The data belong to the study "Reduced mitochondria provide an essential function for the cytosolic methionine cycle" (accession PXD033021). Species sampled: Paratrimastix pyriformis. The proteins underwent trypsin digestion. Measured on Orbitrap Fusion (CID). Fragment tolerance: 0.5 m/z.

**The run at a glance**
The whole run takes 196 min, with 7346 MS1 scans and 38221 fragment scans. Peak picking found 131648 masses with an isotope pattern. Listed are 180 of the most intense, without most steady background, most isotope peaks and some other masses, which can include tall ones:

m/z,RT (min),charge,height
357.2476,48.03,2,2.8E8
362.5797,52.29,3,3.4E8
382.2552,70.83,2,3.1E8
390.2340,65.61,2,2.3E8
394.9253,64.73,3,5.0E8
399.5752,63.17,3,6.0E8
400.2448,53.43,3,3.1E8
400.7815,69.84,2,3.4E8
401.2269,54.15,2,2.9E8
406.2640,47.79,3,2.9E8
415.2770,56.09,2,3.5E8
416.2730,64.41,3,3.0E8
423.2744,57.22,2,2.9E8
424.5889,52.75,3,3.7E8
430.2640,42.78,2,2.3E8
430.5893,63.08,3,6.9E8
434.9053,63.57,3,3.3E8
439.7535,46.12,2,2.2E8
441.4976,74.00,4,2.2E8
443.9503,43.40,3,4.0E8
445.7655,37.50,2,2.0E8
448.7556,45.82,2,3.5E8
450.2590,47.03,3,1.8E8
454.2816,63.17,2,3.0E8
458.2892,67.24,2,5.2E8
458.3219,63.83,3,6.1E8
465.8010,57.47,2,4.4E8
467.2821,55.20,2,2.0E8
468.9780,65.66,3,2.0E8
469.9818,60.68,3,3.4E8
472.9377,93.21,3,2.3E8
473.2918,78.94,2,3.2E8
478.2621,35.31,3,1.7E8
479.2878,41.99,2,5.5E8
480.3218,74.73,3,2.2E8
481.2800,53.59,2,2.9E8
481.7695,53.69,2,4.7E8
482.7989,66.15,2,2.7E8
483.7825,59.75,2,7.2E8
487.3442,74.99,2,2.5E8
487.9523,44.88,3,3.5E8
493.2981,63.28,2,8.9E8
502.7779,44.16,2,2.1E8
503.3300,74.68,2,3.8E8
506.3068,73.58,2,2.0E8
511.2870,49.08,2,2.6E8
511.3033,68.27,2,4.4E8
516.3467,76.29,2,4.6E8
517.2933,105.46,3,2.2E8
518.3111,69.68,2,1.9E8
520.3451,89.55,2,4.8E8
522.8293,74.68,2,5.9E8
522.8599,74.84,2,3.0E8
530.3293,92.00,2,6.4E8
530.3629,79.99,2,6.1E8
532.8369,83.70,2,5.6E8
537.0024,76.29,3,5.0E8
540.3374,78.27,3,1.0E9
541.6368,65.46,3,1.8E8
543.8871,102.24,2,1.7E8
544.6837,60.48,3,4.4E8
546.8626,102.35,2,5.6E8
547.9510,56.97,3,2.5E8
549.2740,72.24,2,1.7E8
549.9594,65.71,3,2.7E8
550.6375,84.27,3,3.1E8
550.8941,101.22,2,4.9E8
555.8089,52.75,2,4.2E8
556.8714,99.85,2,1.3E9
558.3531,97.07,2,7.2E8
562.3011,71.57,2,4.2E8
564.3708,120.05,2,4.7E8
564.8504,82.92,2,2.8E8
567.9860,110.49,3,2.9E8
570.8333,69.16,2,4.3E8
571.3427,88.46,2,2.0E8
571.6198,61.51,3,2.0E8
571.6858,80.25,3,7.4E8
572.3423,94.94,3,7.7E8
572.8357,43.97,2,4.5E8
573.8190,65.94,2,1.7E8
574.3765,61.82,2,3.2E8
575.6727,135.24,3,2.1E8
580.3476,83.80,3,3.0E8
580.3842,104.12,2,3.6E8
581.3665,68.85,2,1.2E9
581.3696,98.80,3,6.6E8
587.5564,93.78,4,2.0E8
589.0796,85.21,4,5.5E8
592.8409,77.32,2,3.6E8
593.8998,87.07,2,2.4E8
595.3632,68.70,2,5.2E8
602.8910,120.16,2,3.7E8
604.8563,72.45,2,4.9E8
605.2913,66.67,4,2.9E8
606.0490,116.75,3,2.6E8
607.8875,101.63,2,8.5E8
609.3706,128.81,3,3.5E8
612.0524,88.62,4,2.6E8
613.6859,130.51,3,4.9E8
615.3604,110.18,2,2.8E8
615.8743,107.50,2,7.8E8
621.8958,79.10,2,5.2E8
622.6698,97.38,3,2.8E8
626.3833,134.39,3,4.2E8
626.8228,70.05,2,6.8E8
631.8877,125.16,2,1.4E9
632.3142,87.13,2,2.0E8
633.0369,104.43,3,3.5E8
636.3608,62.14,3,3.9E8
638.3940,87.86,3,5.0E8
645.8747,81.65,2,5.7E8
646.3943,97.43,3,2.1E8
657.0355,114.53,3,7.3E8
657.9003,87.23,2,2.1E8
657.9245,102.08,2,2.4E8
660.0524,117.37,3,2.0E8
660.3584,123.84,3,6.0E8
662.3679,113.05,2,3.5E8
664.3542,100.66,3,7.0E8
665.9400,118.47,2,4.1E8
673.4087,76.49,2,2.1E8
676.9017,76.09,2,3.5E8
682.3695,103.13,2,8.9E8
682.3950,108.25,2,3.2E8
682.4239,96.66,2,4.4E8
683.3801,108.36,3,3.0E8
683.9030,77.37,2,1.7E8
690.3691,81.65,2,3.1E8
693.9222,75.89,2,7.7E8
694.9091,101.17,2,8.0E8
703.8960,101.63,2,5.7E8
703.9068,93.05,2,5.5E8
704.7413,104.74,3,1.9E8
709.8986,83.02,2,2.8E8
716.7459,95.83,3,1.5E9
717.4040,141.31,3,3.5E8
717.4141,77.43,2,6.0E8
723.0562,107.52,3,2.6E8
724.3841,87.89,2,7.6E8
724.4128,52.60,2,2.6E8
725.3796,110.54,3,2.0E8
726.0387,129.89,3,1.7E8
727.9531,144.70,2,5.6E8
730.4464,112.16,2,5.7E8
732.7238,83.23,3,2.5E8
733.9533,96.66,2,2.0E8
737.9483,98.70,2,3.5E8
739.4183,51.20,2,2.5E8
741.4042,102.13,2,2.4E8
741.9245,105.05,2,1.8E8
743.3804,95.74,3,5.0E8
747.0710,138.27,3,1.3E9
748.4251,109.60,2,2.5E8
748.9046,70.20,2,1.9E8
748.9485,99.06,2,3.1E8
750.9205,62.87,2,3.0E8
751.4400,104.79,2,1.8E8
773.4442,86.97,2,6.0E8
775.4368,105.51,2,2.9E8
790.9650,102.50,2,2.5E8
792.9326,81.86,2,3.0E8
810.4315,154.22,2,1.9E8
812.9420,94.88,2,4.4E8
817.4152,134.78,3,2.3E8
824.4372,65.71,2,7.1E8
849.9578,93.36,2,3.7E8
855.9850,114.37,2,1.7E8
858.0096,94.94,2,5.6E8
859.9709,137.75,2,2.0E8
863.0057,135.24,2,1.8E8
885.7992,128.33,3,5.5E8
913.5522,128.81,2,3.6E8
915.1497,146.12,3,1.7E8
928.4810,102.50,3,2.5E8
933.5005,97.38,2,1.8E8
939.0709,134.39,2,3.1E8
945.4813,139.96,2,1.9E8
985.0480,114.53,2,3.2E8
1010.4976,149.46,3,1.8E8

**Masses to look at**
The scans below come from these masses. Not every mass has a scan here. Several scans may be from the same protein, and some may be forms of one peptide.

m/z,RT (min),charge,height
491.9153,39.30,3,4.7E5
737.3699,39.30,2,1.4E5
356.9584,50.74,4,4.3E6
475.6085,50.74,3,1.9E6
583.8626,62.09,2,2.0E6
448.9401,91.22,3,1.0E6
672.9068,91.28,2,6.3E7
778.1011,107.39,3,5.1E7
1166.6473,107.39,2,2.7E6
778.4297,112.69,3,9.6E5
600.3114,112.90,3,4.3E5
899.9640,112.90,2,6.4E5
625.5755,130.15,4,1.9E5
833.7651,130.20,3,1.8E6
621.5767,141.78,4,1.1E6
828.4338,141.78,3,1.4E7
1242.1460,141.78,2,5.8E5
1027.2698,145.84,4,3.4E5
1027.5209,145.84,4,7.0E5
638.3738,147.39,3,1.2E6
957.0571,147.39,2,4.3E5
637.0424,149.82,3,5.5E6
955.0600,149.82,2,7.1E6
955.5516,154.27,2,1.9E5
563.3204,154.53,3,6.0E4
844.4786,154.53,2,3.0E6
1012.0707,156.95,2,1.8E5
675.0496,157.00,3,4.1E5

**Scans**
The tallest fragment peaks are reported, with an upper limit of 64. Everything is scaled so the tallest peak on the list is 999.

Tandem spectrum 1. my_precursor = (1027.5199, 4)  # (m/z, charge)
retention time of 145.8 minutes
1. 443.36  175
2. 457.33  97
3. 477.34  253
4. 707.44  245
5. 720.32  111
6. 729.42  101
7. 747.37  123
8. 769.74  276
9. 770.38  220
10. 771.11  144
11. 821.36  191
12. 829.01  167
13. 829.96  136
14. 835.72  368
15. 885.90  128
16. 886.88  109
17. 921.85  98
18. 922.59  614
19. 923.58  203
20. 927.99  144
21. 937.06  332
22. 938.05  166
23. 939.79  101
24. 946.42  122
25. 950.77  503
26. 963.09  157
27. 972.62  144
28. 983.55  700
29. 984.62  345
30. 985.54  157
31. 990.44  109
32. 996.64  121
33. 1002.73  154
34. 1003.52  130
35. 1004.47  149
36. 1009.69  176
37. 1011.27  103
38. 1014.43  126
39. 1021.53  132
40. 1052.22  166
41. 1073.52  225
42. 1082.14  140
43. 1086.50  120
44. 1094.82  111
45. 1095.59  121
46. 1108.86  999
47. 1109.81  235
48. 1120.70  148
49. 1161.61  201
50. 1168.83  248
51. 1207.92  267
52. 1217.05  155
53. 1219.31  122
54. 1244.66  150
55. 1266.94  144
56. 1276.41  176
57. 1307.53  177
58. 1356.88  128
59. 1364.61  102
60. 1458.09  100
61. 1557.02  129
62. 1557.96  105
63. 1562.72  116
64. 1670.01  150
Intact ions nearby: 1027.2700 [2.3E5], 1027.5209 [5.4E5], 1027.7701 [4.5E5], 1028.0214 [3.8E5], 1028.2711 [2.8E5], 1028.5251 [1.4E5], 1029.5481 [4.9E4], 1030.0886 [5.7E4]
Best match: (+229.16)-AAAPENSLPLYTVLTM(+15.99)SGTASEYNN(+0.98)GSVVTNTETK(+229.16) via the M+1 peak [weak]; else (+229.16)-AAAPENSLPLYTVLTM(+15.99)SGTASEYN(+0.98)NGSVVTNTETK(+229.16) via the M+1 peak [very weak]
From: NADH-dependent butanol dehydrogenase A (PAPYR_276, A0ABQ8UVA6)
Annotated peaks, taking the likeliest candidate: 477.34 = y2, 707.44 = y4, 821.36 = y5, 922.59 = y6, 1021.53 = y7, 1120.70 = y8, 1207.92 = y9, 747.37 = y12 2+, 829.01 = y13 2+, 937.06 = y15 2+, 972.62 = y16 2+, 1168.83 = y20 2+, 1219.31 = y21 2+, 1562.72 = y27 2+, 443.36 = b3, 983.55 = b8, 1356.88 = b11, 1557.02 = b13, 1670.01 = b14, 835.72 = b14 2+, 1082.14 = b19 2+, 1307.53 = b23 2+, 1364.61 = b24 2+, 1108.86 = b20-H2O 2+, 923.58 = y6 M+1, 984.62 = b8 M+1, 1557.96 = b13 M+1

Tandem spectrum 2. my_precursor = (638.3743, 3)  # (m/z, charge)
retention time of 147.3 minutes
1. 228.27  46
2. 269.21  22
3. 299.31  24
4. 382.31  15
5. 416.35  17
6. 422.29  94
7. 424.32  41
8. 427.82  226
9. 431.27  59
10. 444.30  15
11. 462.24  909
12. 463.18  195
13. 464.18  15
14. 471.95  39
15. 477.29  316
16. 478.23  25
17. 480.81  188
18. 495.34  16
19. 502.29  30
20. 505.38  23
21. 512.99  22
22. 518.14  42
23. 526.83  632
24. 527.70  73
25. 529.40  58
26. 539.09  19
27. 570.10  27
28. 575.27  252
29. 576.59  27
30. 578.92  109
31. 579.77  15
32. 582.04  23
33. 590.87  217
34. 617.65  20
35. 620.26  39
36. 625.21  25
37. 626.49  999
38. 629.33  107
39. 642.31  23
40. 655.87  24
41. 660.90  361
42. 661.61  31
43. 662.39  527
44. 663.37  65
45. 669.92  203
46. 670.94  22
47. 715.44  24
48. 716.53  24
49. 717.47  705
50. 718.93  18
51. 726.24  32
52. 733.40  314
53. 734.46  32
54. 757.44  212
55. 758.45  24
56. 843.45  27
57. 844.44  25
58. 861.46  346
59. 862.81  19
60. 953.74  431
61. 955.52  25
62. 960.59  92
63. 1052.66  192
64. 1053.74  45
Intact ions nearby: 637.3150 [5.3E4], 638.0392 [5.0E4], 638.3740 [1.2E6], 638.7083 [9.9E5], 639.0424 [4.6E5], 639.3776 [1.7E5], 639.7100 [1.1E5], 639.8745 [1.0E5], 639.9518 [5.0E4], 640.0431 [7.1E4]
Best match: (+229.16)-VSIIDPVVQASLPW(+3.99)R [strong]
From: NADH-dependent butanol dehydrogenase A (PAPYR_276, A0ABQ8UVA6)
Annotated peaks: 462.24 = y3, 575.27 = y4, 662.39 = y5, 733.40 = y6, 861.46 = y7, 431.27 = y7 2+, 960.59 = y8, 480.81 = y8 2+, 578.92 = y10 2+, 416.35 = b2, 529.40 = b3, 642.31 = b4, 757.44 = b5, 427.82 = b6 2+, 953.74 = b7, 477.29 = b7 2+, 1052.66 = b8, 526.83 = b8 2+, 590.87 = b9 2+, 626.49 = b10 2+, 669.92 = b11 2+, 715.44 = y6-H2O, 843.45 = y7-H2O, 422.29 = y7-H2O 2+, 660.90 = b11-H2O 2+, 717.47 = b12-H2O 2+, 463.18 = y3 M+1, 663.37 = y5 M+1, 734.46 = y6 M+1, 758.45 = b5 M+1, 1053.74 = b8 M+1

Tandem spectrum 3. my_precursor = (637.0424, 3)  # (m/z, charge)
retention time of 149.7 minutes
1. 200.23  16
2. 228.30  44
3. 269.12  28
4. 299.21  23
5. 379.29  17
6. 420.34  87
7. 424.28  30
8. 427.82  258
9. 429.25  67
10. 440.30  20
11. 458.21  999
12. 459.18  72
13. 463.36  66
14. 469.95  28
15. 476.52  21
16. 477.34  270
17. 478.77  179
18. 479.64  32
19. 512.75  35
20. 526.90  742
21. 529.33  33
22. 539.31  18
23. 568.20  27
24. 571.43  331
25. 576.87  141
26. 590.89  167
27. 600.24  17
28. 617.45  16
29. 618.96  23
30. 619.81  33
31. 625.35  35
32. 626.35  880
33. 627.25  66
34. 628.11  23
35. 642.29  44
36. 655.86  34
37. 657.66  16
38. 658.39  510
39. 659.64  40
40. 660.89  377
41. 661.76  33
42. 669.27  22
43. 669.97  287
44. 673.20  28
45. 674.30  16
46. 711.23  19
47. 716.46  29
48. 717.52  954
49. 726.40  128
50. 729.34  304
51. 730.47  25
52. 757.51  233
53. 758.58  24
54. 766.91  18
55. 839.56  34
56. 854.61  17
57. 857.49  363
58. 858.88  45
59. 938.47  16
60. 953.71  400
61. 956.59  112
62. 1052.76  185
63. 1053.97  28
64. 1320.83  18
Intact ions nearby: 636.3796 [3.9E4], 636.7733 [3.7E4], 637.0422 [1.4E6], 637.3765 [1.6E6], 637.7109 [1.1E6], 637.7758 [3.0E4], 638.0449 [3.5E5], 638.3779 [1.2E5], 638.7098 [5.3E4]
Relative to scan 2, this peptide measures about 4.00 Da lighter. Recurring here: scan 2's b6 2+, b7, b7 2+, b8, b8 2+, b9 2+, b10 2+ and b11 2+. Moved by the same mass: that scan's y3 to 458.21, y4 to 571.43, y5 to 658.39, y6 to 729.34, y7 to 857.49.
Best match: (+229.16)-VSIIDPVVQASLPWR [very strong]
From: NADH-dependent butanol dehydrogenase A (PAPYR_276, A0ABQ8UVA6)
Annotated peaks: 458.21 = y3, 571.43 = y4, 658.39 = y5, 729.34 = y6, 857.49 = y7, 429.25 = y7 2+, 956.59 = y8, 478.77 = y8 2+, 576.87 = y10 2+, 529.33 = b3, 642.29 = b4, 757.51 = b5, 854.61 = b6, 427.82 = b6 2+, 953.71 = b7, 477.34 = b7 2+, 1052.76 = b8, 526.90 = b8 2+, 590.89 = b9 2+, 626.35 = b10 2+, 669.97 = b11 2+, 726.40 = b12 2+, 440.30 = y3-H2O, 839.56 = y7-H2O, 420.34 = y7-H2O 2+, 469.95 = y8-H2O 2+, 660.89 = b11-H2O 2+, 717.52 = b12-H2O 2+, 459.18 = y3 M+1, 730.47 = y6 M+1, 758.58 = b5 M+1

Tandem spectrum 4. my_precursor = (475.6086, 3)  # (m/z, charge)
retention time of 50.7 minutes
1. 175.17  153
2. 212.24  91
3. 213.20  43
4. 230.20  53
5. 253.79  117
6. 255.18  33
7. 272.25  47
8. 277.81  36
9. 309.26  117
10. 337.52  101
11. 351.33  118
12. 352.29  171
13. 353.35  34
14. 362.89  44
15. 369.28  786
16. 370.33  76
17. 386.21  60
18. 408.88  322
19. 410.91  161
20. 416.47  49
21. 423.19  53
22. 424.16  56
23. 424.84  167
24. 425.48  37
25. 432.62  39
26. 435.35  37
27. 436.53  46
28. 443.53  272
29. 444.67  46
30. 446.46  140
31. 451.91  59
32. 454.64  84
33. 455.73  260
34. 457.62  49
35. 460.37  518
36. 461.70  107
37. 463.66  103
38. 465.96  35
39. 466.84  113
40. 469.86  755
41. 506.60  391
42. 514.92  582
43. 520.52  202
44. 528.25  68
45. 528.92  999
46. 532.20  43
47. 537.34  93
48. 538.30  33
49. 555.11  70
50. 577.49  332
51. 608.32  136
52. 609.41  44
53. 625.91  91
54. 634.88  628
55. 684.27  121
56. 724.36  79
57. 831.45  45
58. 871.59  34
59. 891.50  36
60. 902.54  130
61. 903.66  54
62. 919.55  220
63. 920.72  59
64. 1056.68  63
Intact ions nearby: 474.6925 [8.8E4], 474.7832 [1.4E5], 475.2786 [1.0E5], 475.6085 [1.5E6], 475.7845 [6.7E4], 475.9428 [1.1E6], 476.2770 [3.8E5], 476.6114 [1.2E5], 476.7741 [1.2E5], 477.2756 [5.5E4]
Best match: (+229.16)-RPAFFAHPPR [very strong]
From: NADH-dependent butanol dehydrogenase A (PAPYR_276, A0ABQ8UVA6)
Annotated peaks: 175.17 = y1, 272.25 = y2, 369.28 = y3, 253.79 = y4 2+, 724.36 = y6, 362.89 = y6 2+, 871.59 = y7, 520.52 = y9 2+, 386.21 = b1, 277.81 = b3 2+, 424.84 = b5 2+, 919.55 = b6, 460.37 = b6 2+, 1056.68 = b7, 528.92 = b7 2+, 625.91 = b9 2+, 255.18 = y2-NH3, 352.29 = y3-NH3, 537.34 = b3-NH3, 902.54 = b6-NH3, 351.33 = b4 2+ or y3-H2O, 577.49 = b8 2+ or y5, 469.86 = parent-H2O 3+, 353.35 = y3-NH3 M+1, 370.33 = y3 M+1, 538.30 = b3-NH3 M+1, 903.66 = b6-NH3 M+1, 920.72 = b6 M+1

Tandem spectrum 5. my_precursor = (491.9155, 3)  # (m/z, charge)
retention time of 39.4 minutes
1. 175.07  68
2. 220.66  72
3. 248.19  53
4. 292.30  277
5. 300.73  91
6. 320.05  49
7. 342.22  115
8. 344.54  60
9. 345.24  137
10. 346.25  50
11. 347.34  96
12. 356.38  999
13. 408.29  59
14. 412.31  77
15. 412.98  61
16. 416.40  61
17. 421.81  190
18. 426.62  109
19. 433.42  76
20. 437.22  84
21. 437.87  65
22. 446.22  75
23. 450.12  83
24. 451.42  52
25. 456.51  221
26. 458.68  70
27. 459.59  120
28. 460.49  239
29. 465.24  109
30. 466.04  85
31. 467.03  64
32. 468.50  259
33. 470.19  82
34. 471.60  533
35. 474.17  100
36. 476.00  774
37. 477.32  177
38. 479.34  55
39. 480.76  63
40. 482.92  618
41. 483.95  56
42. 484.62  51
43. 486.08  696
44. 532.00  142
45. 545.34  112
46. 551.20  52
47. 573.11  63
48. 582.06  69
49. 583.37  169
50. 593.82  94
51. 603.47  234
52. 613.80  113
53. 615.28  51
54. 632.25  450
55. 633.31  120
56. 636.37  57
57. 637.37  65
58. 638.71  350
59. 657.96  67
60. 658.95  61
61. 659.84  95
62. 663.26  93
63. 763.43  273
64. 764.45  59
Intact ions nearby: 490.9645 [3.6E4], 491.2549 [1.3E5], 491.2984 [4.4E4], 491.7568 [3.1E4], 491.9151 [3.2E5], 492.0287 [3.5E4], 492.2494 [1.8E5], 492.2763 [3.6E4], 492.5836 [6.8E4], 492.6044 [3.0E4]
Best match: (+229.16)-THDQMSEQLR [very strong]
From: Aminopeptidase M1-D (PAPYR_6207, A0ABQ8UFP6)
Annotated peaks: 175.07 = y1, 416.40 = y3, 545.34 = y4, 632.25 = y5, 763.43 = y6, 446.22 = y7 2+, 583.37 = b3, 292.30 = b3 2+, 356.38 = b4 2+, 421.81 = b5 2+, 465.24 = b6 2+, 593.82 = b8 2+, 456.51 = b6-H2O 2+, 486.08 = parent-H2O 3+, 633.31 = y5 M+1, 764.45 = y6 M+1

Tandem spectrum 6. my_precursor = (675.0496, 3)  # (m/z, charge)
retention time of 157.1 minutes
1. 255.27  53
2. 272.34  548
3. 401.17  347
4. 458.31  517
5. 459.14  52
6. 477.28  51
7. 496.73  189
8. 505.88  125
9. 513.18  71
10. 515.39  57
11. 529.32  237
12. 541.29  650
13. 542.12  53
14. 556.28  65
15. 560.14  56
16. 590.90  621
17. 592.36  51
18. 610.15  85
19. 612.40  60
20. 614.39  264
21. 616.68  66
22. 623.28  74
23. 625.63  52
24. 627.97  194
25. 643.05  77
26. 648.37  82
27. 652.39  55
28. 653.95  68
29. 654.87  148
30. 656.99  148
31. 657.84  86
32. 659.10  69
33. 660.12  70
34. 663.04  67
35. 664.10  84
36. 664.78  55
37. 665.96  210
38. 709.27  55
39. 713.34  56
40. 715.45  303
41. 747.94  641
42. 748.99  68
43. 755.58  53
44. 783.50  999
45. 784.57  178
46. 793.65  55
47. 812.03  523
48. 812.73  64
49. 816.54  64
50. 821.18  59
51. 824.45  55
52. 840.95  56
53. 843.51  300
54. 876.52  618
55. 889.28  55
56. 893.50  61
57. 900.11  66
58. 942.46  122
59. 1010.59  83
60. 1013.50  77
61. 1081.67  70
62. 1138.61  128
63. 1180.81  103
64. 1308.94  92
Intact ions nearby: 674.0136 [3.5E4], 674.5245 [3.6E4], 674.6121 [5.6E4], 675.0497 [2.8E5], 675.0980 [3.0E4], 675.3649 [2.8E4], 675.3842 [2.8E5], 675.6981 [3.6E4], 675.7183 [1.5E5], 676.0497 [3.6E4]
Best match: (+229.16)-WVVPLSVAVQWAGEPR [very strong]
From: Aminopeptidase M1-D (PAPYR_6207, A0ABQ8UFP6)
Annotated peaks: 272.34 = y2, 401.17 = y3, 458.31 = y4, 529.32 = y5, 715.45 = y6, 843.51 = y7, 942.46 = y8, 1013.50 = y9, 656.99 = y12 2+, 515.39 = b2, 614.39 = b3, 824.45 = b5, 1010.59 = b7, 505.88 = b7 2+, 1081.67 = b8, 541.29 = b8 2+, 1180.81 = b9, 590.90 = b9 2+, 1308.94 = b10, 654.87 = b10 2+, 747.94 = b11 2+, 783.50 = b12 2+, 812.03 = b13 2+, 876.52 = b14 2+, 255.27 = y2-NH3, 459.14 = y4 M+1

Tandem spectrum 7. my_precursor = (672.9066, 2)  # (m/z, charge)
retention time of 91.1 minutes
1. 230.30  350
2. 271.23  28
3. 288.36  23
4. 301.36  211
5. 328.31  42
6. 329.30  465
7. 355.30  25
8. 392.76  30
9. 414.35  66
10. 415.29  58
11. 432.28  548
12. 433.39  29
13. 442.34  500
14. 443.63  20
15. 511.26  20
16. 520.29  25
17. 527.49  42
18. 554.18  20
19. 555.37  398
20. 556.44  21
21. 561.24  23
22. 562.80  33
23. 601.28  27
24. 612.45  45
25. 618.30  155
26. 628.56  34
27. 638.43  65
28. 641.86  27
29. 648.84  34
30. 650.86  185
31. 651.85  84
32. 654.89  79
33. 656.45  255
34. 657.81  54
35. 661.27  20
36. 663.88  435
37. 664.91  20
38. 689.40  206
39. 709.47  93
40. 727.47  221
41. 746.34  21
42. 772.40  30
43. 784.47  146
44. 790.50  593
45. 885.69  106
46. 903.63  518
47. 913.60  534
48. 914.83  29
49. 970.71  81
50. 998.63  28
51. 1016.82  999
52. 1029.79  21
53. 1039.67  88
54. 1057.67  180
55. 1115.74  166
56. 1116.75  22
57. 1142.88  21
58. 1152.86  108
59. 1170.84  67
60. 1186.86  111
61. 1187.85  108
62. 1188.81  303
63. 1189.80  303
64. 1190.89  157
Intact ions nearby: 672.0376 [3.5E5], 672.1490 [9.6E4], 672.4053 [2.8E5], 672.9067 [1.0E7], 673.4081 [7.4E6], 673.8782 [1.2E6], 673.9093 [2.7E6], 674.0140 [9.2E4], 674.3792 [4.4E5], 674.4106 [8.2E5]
Best match: (+229.16)-VLLTAGEGSIR [very strong]
From: NADH-dependent butanol dehydrogenase A (PAPYR_276, A0ABQ8UVA6)
Annotated peaks: 288.36 = y2, 432.28 = y4, 561.24 = y5, 618.30 = y6, 689.40 = y7, 790.50 = y8, 903.63 = y9, 1016.82 = y10, 329.30 = b1, 442.34 = b2, 555.37 = b3, 656.45 = b4, 727.47 = b5, 784.47 = b6, 913.60 = b7, 970.71 = b8, 1057.67 = b9, 1170.84 = b10, 271.23 = y2-NH3, 601.28 = y6-NH3, 772.40 = y8-H2O, 998.63 = y10-H2O, 638.43 = b4-H2O, 709.47 = b5-H2O, 1039.67 = b9-H2O, 301.36 = a1, 527.49 = a3, 628.56 = a4, 663.88 = parent-H2O 2+, 433.39 = y4 M+1, 556.44 = b3 M+1

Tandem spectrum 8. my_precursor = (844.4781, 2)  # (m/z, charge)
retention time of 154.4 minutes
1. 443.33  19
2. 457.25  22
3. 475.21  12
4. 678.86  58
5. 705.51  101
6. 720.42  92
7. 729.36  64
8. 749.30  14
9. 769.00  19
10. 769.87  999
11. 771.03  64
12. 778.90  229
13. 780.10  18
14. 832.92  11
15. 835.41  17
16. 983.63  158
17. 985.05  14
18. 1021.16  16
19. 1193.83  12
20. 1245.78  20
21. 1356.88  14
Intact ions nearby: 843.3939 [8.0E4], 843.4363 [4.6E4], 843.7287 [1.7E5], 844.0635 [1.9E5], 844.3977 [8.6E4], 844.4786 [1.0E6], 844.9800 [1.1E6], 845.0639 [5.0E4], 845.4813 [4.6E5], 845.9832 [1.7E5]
Best match: (+229.16)-AAAPENSLPLYTVL [strong]
From: NADH-dependent butanol dehydrogenase A (PAPYR_276, A0ABQ8UVA6)
Annotated peaks: 705.51 = y6, 1245.78 = y11, 443.33 = b3, 983.63 = b8, 1193.83 = b10, 1356.88 = b11

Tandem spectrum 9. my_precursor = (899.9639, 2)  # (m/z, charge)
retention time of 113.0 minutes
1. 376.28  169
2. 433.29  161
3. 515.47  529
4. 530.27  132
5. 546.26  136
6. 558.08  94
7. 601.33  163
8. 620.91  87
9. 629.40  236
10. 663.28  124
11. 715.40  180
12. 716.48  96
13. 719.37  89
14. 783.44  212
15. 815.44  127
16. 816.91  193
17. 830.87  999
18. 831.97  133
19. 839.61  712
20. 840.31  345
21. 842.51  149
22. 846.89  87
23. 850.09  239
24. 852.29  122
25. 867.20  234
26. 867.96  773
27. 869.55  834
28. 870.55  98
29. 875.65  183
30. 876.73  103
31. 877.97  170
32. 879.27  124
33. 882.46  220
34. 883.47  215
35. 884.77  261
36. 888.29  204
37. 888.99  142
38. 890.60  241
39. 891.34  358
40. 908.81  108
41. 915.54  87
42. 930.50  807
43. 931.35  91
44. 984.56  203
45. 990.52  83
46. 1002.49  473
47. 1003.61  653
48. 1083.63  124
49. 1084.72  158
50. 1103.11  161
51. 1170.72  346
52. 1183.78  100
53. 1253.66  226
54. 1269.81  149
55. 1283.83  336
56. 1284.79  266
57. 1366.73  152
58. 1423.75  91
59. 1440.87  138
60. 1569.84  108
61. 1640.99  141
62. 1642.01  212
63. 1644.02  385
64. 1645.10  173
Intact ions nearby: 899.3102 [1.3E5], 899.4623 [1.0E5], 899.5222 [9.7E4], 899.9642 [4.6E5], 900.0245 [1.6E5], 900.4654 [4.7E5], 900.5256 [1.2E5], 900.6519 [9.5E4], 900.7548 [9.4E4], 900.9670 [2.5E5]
Best match: (+229.16)-EGNVWDC(+57.02)YLGK(+229.16) [very strong]
From: NADH-dependent butanol dehydrogenase A (PAPYR_276, A0ABQ8UVA6)
Annotated peaks: 376.28 = y1, 433.29 = y2, 869.55 = y5, 984.56 = y6, 1170.72 = y7, 1269.81 = y8, 1440.87 = y10, 530.27 = b3, 629.40 = b4, 815.44 = b5, 930.50 = b6, 1253.66 = b8, 1366.73 = b9, 1423.75 = b10, 601.33 = a4, 891.34 = parent-H2O 2+, 870.55 = y5 M+1, 931.35 = b6 M+1

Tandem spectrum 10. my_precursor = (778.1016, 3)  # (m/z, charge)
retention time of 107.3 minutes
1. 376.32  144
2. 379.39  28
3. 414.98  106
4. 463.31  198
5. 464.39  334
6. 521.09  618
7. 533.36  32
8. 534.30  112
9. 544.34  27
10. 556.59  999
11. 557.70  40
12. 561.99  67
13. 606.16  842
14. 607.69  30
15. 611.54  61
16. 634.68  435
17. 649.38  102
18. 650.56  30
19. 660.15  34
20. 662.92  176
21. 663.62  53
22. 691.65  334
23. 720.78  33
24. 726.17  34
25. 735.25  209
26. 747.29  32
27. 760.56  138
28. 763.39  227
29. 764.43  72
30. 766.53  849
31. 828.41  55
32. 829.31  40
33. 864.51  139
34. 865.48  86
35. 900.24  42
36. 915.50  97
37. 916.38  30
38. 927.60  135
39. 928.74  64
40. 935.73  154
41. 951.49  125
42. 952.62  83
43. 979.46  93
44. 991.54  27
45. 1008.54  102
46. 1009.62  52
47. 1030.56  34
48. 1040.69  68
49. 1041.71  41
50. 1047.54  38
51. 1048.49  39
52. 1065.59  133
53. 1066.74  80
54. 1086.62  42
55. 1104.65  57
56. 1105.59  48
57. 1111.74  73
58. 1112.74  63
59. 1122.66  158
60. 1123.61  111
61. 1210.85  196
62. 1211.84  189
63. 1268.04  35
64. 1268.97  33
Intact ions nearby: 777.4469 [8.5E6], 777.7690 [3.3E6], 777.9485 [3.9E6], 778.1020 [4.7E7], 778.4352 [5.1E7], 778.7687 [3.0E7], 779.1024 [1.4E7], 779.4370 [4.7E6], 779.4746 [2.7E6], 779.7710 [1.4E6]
Best match: (+229.16)-TQGIQAVLAVGGGSTNDASK(+229.16) [strong]
From: NADH-dependent butanol dehydrogenase A (PAPYR_276, A0ABQ8UVA6)
Annotated peaks: 376.32 = y1, 463.31 = y2, 534.30 = y3, 649.38 = y4, 763.39 = y5, 864.51 = y6, 951.49 = y7, 1008.54 = y8, 1065.59 = y9, 533.36 = y9 2+, 1122.66 = y10, 561.99 = y10 2+, 828.41 = b6, 414.98 = b6 2+, 927.60 = b7, 464.39 = b7 2+, 1040.69 = b8, 521.09 = b8 2+, 1111.74 = b9, 556.59 = b9 2+, 1210.85 = b10, 606.16 = b10 2+, 634.68 = b11 2+, 662.92 = b12 2+, 691.65 = b13 2+, 735.25 = b14 2+, 935.73 = b18 2+, 979.46 = b19 2+, 991.54 = y8-NH3, 1047.54 = y9-H2O, 650.56 = y4 M+1, 764.43 = y5 M+1, 865.48 = y6 M+1, 928.74 = b7 M+1, 952.62 = y7 M+1, 1009.62 = y8 M+1, 1041.71 = b8 M+1, 1066.74 = y9 M+1, 1112.74 = b9 M+1, 1123.61 = y10 M+1, 1211.84 = b10 M+1

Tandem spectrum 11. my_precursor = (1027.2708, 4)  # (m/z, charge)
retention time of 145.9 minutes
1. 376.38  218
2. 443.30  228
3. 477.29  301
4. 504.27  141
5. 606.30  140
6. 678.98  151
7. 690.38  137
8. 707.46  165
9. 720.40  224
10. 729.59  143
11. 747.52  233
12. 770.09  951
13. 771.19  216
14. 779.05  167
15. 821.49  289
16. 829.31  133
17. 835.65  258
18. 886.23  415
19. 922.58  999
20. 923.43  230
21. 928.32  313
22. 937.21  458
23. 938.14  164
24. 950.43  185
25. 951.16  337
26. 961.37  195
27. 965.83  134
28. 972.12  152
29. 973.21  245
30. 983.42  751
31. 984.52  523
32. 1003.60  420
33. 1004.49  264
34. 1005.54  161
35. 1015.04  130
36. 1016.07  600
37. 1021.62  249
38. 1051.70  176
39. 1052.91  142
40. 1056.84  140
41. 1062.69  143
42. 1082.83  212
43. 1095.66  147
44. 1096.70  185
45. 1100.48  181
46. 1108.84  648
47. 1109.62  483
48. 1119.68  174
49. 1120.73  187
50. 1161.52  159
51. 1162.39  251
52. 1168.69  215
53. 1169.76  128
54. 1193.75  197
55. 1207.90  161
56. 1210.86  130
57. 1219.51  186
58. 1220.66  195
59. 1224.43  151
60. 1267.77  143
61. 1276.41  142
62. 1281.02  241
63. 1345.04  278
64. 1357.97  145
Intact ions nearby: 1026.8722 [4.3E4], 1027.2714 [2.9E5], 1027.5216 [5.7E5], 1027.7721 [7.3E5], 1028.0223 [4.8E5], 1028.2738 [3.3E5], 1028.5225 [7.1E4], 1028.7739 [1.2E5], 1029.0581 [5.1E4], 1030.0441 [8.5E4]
Relative to scan 8, the neutral mass is about 2418.11 Da heavier. Shared peaks include scan 8's b3, b8 and b10.
Best match: (+229.16)-AAAPENSLPLYTVLTM(+15.99)SGTASEYNN(+0.98)GSVVTNTETK(+229.16) [moderate]; else (+229.16)-AAAPENSLPLYTVLTM(+15.99)SGTASEYN(+0.98)NGSVVTNTETK(+229.16) [very weak]
The peaks do not settle the modification site.
From: NADH-dependent butanol dehydrogenase A (PAPYR_276, A0ABQ8UVA6), if the peptide is right
Annotated peaks, taking the likeliest candidate: 376.38 = y1, 477.29 = y2, 606.30 = y3, 707.46 = y4, 821.49 = y5, 922.58 = y6, 1021.62 = y7, 1120.73 = y8, 747.52 = y12 2+, 937.21 = y15 2+, 1051.70 = y18 2+, 1168.69 = y20 2+, 443.30 = b3, 983.42 = b8, 1193.75 = b10, 886.23 = b15 2+, 1108.84 = b20-H2O 2+, 690.38 = y4-NH3 or y11 2+, 923.43 = y6 M+1, 984.52 = b8 M+1

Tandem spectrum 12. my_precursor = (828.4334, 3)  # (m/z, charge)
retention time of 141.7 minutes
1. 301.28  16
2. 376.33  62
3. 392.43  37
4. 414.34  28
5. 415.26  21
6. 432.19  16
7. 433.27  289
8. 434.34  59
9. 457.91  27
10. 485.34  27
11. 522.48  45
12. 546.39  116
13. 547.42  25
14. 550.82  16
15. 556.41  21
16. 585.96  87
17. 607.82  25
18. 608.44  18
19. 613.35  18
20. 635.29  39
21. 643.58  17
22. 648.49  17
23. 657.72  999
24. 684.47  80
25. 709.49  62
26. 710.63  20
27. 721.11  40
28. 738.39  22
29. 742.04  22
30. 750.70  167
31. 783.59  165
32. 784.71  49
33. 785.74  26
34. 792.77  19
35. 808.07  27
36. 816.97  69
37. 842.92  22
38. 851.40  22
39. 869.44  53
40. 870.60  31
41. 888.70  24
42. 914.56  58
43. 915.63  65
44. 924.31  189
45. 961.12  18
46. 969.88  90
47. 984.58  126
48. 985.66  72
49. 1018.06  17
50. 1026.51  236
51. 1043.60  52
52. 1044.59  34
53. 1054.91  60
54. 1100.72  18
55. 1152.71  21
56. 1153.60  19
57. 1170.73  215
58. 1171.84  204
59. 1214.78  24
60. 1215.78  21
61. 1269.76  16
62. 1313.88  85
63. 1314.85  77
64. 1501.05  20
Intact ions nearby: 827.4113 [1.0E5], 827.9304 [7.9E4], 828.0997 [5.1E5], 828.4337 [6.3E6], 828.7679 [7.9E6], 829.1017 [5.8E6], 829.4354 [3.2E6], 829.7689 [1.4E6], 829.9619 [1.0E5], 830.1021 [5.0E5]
Relative to scan 9, the neutral mass is about 684.37 Da heavier. The peaks in common include that scan's y1, y2, y5, y6 and y7. Shifted by that mass: scan 9's b3 to 1214.78 (b11 here), b4 to 1313.88 (b12 here).
Best match: (+229.16)-AIAAGAVMEGNVWDC(+57.02)YLGK(+229.16) [very strong]
From: NADH-dependent butanol dehydrogenase A (PAPYR_276, A0ABQ8UVA6)
Annotated peaks: 376.33 = y1, 433.27 = y2, 546.39 = y3, 709.49 = y4, 869.44 = y5, 984.58 = y6, 1170.73 = y7, 585.96 = y7 2+, 635.29 = y8 2+, 721.11 = y10 2+, 301.28 = b1, 414.34 = b2, 485.34 = b3, 556.41 = b4, 684.47 = b6, 783.59 = b7, 914.56 = b8, 1043.60 = b9, 522.48 = b9 2+, 1100.72 = b10, 1214.78 = b11, 607.82 = b11 2+, 1313.88 = b12, 657.72 = b12 2+, 750.70 = b13 2+, 808.07 = b14 2+, 969.88 = b16 2+, 434.34 = y2 M+1, 547.42 = y3 M+1, 710.63 = y4 M+1, 784.71 = b7 M+1, 870.60 = y5 M+1, 985.66 = y6 M+1, 1044.59 = b9 M+1, 1215.78 = b11 M+1, 1314.85 = b12 M+1

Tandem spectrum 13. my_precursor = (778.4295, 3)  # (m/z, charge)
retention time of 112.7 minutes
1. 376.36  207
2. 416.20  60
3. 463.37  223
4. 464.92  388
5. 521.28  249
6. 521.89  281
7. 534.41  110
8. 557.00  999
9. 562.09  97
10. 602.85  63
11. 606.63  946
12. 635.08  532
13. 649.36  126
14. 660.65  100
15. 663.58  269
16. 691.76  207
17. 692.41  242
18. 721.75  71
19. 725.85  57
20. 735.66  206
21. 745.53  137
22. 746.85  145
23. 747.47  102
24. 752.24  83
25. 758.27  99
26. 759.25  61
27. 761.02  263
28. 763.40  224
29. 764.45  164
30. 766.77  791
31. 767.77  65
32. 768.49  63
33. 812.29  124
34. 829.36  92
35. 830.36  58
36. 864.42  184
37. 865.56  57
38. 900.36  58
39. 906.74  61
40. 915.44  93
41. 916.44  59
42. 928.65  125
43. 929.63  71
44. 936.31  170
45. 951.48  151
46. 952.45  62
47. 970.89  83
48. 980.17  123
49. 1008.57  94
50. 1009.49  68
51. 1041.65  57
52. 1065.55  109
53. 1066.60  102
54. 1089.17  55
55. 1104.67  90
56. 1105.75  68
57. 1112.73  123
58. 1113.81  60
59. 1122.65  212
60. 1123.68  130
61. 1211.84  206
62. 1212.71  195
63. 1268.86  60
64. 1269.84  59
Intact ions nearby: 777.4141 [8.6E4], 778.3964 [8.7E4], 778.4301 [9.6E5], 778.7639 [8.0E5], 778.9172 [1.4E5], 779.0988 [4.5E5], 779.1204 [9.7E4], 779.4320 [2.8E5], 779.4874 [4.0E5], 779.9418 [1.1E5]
Best match: (+229.16)-TQ(+0.98)GIQAVLAVGGGSTNDASK(+229.16) [weak]; else (+229.16)-TQGIQ(+0.98)AVLAVGGGSTNDASK(+229.16) [weak]
The peaks do not settle the modification site.
From: NADH-dependent butanol dehydrogenase A (PAPYR_276, A0ABQ8UVA6)
Annotated peaks, taking the likeliest candidate: 376.36 = y1, 463.37 = y2, 534.41 = y3, 649.36 = y4, 763.40 = y5, 864.42 = y6, 951.48 = y7, 1008.57 = y8, 1065.55 = y9, 1122.65 = y10, 562.09 = y10 2+, 829.36 = b6, 928.65 = b7, 464.92 = b7 2+, 1041.65 = b8, 1112.73 = b9, 557.00 = b9 2+, 1211.84 = b10, 606.63 = b10 2+, 1268.86 = b11, 635.08 = b11 2+, 663.58 = b12 2+, 735.66 = b14 2+, 936.31 = b18 2+, 745.53 = y5-H2O, 830.36 = b6 M+1, 865.56 = y6 M+1, 929.63 = b7 M+1, 952.45 = y7 M+1, 1009.49 = y8 M+1, 1113.81 = b9 M+1, 1123.68 = y10 M+1, 1212.71 = b10 M+1, 1269.84 = b11 M+1

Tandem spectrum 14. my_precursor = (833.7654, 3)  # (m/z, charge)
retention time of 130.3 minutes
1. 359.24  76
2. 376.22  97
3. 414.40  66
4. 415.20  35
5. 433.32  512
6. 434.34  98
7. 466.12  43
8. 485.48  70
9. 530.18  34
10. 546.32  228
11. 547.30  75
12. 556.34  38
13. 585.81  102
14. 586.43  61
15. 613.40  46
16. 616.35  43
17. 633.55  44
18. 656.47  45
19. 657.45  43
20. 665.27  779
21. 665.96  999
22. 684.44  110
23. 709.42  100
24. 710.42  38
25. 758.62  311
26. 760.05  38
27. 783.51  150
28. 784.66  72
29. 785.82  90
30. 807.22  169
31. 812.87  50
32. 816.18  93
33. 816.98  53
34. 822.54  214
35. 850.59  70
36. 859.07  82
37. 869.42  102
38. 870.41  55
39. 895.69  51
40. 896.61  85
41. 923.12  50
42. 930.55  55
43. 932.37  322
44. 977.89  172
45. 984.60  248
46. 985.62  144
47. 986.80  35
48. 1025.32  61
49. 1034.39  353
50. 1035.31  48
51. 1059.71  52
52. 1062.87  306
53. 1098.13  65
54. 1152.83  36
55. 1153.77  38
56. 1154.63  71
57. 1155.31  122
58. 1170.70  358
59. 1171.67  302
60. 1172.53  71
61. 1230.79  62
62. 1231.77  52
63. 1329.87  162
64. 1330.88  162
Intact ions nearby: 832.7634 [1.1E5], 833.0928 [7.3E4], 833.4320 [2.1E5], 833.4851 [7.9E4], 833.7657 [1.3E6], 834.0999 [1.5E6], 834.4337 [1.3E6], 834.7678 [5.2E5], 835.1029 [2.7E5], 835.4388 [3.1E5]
Against scan 12, this peptide measures about 16.00 Da heavier. Shared peaks include that scan's y1, y2, y3, y4, y5, y6, y7 and y7 2+. Moved by the same mass, divided by the ion's charge: that scan's b8 to 930.55, b9 to 1059.71, b11 to 1230.79, b12 to 1329.87, b12 2+ to 665.27.
Best match: (+229.16)-AIAAGAVM(+15.99)EGNVWDC(+57.02)YLGK(+229.16) [very strong]
From: NADH-dependent butanol dehydrogenase A (PAPYR_276, A0ABQ8UVA6)
Annotated peaks: 376.22 = y1, 433.32 = y2, 546.32 = y3, 709.42 = y4, 869.42 = y5, 984.60 = y6, 1170.70 = y7, 585.81 = y7 2+, 785.82 = y11 2+, 859.07 = y12 2+, 414.40 = b2, 485.48 = b3, 556.34 = b4, 613.40 = b5, 684.44 = b6, 783.51 = b7, 930.55 = b8, 1059.71 = b9, 1230.79 = b11, 1329.87 = b12, 665.27 = b12 2+, 758.62 = b13 2+, 816.18 = b14 2+, 977.89 = b16 2+, 1034.39 = b17 2+, 1062.87 = b18 2+, 359.24 = y1-NH3, 807.22 = b14-H2O 2+, 434.34 = y2 M+1, 547.30 = y3 M+1, 710.42 = y4 M+1, 784.66 = b7 M+1, 870.41 = y5 M+1, 985.62 = y6 M+1, 1171.67 = y7 M+1, 1231.77 = b11 M+1, 1330.88 = b12 M+1

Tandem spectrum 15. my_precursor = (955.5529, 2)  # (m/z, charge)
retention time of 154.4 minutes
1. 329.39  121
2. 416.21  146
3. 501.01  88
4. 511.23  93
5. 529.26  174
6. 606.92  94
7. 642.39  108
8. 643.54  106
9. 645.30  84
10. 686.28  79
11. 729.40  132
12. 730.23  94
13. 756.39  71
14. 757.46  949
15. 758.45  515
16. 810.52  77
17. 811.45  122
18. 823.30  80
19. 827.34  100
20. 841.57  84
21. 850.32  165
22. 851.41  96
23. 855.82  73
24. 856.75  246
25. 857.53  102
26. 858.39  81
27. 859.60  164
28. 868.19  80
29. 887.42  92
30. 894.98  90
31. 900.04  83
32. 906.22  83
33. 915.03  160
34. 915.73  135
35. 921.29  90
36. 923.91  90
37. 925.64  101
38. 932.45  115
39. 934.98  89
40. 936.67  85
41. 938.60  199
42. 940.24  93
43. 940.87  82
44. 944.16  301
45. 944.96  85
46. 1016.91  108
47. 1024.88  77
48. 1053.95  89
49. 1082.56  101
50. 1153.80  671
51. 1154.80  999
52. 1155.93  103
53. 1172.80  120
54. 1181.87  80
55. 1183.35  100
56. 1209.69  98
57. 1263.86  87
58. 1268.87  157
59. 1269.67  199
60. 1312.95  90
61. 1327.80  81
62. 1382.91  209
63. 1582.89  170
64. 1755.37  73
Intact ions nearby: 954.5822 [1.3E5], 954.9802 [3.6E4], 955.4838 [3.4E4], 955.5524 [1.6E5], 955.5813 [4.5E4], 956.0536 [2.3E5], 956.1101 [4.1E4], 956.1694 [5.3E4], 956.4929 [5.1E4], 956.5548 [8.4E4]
Compared with scan 3, the neutral mass is about 0.99 Da heavier. Shared peaks include that scan's b3, b4, b5 and y6.
Best match: (+229.16)-VSIIDPVVQ(+0.98)ASLPWR [strong]
From: NADH-dependent butanol dehydrogenase A (PAPYR_276, A0ABQ8UVA6)
Annotated peaks: 729.40 = y6, 1153.80 = y10, 1268.87 = y11, 329.39 = b1, 416.21 = b2, 529.26 = b3, 642.39 = b4, 757.46 = b5, 1181.87 = b9, 511.23 = b3-H2O, 1024.88 = a8, 758.45 = b5 M+1

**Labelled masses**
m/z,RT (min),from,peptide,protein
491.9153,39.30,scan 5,(+229.16)-THDQMSEQLR,Aminopeptidase M1-D (A0ABQ8UFP6)
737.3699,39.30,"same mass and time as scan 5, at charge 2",(+229.16)-THDQMSEQLR,Aminopeptidase M1-D (A0ABQ8UFP6)
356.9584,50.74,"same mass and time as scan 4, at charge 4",(+229.16)-RPAFFAHPPR,NADH-dependent butanol dehydrogenase A (A0ABQ8UVA6)
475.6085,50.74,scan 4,(+229.16)-RPAFFAHPPR,NADH-dependent butanol dehydrogenase A (A0ABQ8UVA6)
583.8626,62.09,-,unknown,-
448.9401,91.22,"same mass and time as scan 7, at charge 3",(+229.16)-VLLTAGEGSIR,NADH-dependent butanol dehydrogenase A (A0ABQ8UVA6)
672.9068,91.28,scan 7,(+229.16)-VLLTAGEGSIR,NADH-dependent butanol dehydrogenase A (A0ABQ8UVA6)
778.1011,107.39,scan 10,(+229.16)-TQGIQAVLAVGGGSTNDASK(+229.16),NADH-dependent butanol dehydrogenase A (A0ABQ8UVA6)
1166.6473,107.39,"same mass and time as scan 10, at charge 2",(+229.16)-TQGIQAVLAVGGGSTNDASK(+229.16),NADH-dependent butanol dehydrogenase A (A0ABQ8UVA6)
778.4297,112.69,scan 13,(+229.16)-TQ(+0.98)GIQAVLAVGGGSTNDASK(+229.16) (site uncertain),NADH-dependent butanol dehydrogenase A (A0ABQ8UVA6)
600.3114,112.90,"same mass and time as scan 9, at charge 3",(+229.16)-EGNVWDC(+57.02)YLGK(+229.16),NADH-dependent butanol dehydrogenase A (A0ABQ8UVA6)
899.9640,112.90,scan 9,(+229.16)-EGNVWDC(+57.02)YLGK(+229.16),NADH-dependent butanol dehydrogenase A (A0ABQ8UVA6)
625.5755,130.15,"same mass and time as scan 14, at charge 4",(+229.16)-AIAAGAVM(+15.99)EGNVWDC(+57.02)YLGK(+229.16),NADH-dependent butanol dehydrogenase A (A0ABQ8UVA6)
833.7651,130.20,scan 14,(+229.16)-AIAAGAVM(+15.99)EGNVWDC(+57.02)YLGK(+229.16),NADH-dependent butanol dehydrogenase A (A0ABQ8UVA6)
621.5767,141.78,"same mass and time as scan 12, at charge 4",(+229.16)-AIAAGAVMEGNVWDC(+57.02)YLGK(+229.16),NADH-dependent butanol dehydrogenase A (A0ABQ8UVA6)
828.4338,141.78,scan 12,(+229.16)-AIAAGAVMEGNVWDC(+57.02)YLGK(+229.16),NADH-dependent butanol dehydrogenase A (A0ABQ8UVA6)
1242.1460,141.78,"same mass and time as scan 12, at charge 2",(+229.16)-AIAAGAVMEGNVWDC(+57.02)YLGK(+229.16),NADH-dependent butanol dehydrogenase A (A0ABQ8UVA6)
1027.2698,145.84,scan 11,(+229.16)-AAAPENSLPLYTVLTM(+15.99)SGTASEYNN(+0.98)GSVVTNTETK(+229.16) (uncertain),"NADH-dependent butanol dehydrogenase A (A0ABQ8UVA6), if the peptide is right"
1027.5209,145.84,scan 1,(+229.16)-AAAPENSLPLYTVLTM(+15.99)SGTASEYNN(+0.98)GSVVTNTETK(+229.16) via the M+1 peak (uncertain),NADH-dependent butanol dehydrogenase A (A0ABQ8UVA6)
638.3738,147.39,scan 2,(+229.16)-VSIIDPVVQASLPW(+3.99)R,NADH-dependent butanol dehydrogenase A (A0ABQ8UVA6)
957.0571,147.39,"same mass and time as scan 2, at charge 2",(+229.16)-VSIIDPVVQASLPW(+3.99)R,NADH-dependent butanol dehydrogenase A (A0ABQ8UVA6)
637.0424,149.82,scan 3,(+229.16)-VSIIDPVVQASLPWR,NADH-dependent butanol dehydrogenase A (A0ABQ8UVA6)
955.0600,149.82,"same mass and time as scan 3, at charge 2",(+229.16)-VSIIDPVVQASLPWR,NADH-dependent butanol dehydrogenase A (A0ABQ8UVA6)
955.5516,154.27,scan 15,(+229.16)-VSIIDPVVQ(+0.98)ASLPWR,NADH-dependent butanol dehydrogenase A (A0ABQ8UVA6)
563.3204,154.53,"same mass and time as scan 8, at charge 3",(+229.16)-AAAPENSLPLYTVL,NADH-dependent butanol dehydrogenase A (A0ABQ8UVA6)
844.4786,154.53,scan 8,(+229.16)-AAAPENSLPLYTVL,NADH-dependent butanol dehydrogenase A (A0ABQ8UVA6)
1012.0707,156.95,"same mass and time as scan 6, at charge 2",(+229.16)-WVVPLSVAVQWAGEPR,Aminopeptidase M1-D (A0ABQ8UFP6)
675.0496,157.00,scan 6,(+229.16)-WVVPLSVAVQWAGEPR,Aminopeptidase M1-D (A0ABQ8UFP6)

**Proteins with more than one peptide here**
- Scans 1, 2, 3, 4, 7, 8, 9, 10, 12, 13, 14 and 15: 8 peptides of NADH-dependent butanol dehydrogenase A (PAPYR_276, A0ABQ8UVA6). These scans cover residues 35-45, 88-161 and 164-188 of its 824 residues. Scan 11 may belong here too.
- Scans 5 and 6: 2 peptides of Aminopeptidase M1-D (PAPYR_6207, A0ABQ8UFP6). These scans cover residues 530-545 and 1013-1022 of its 1061 residues.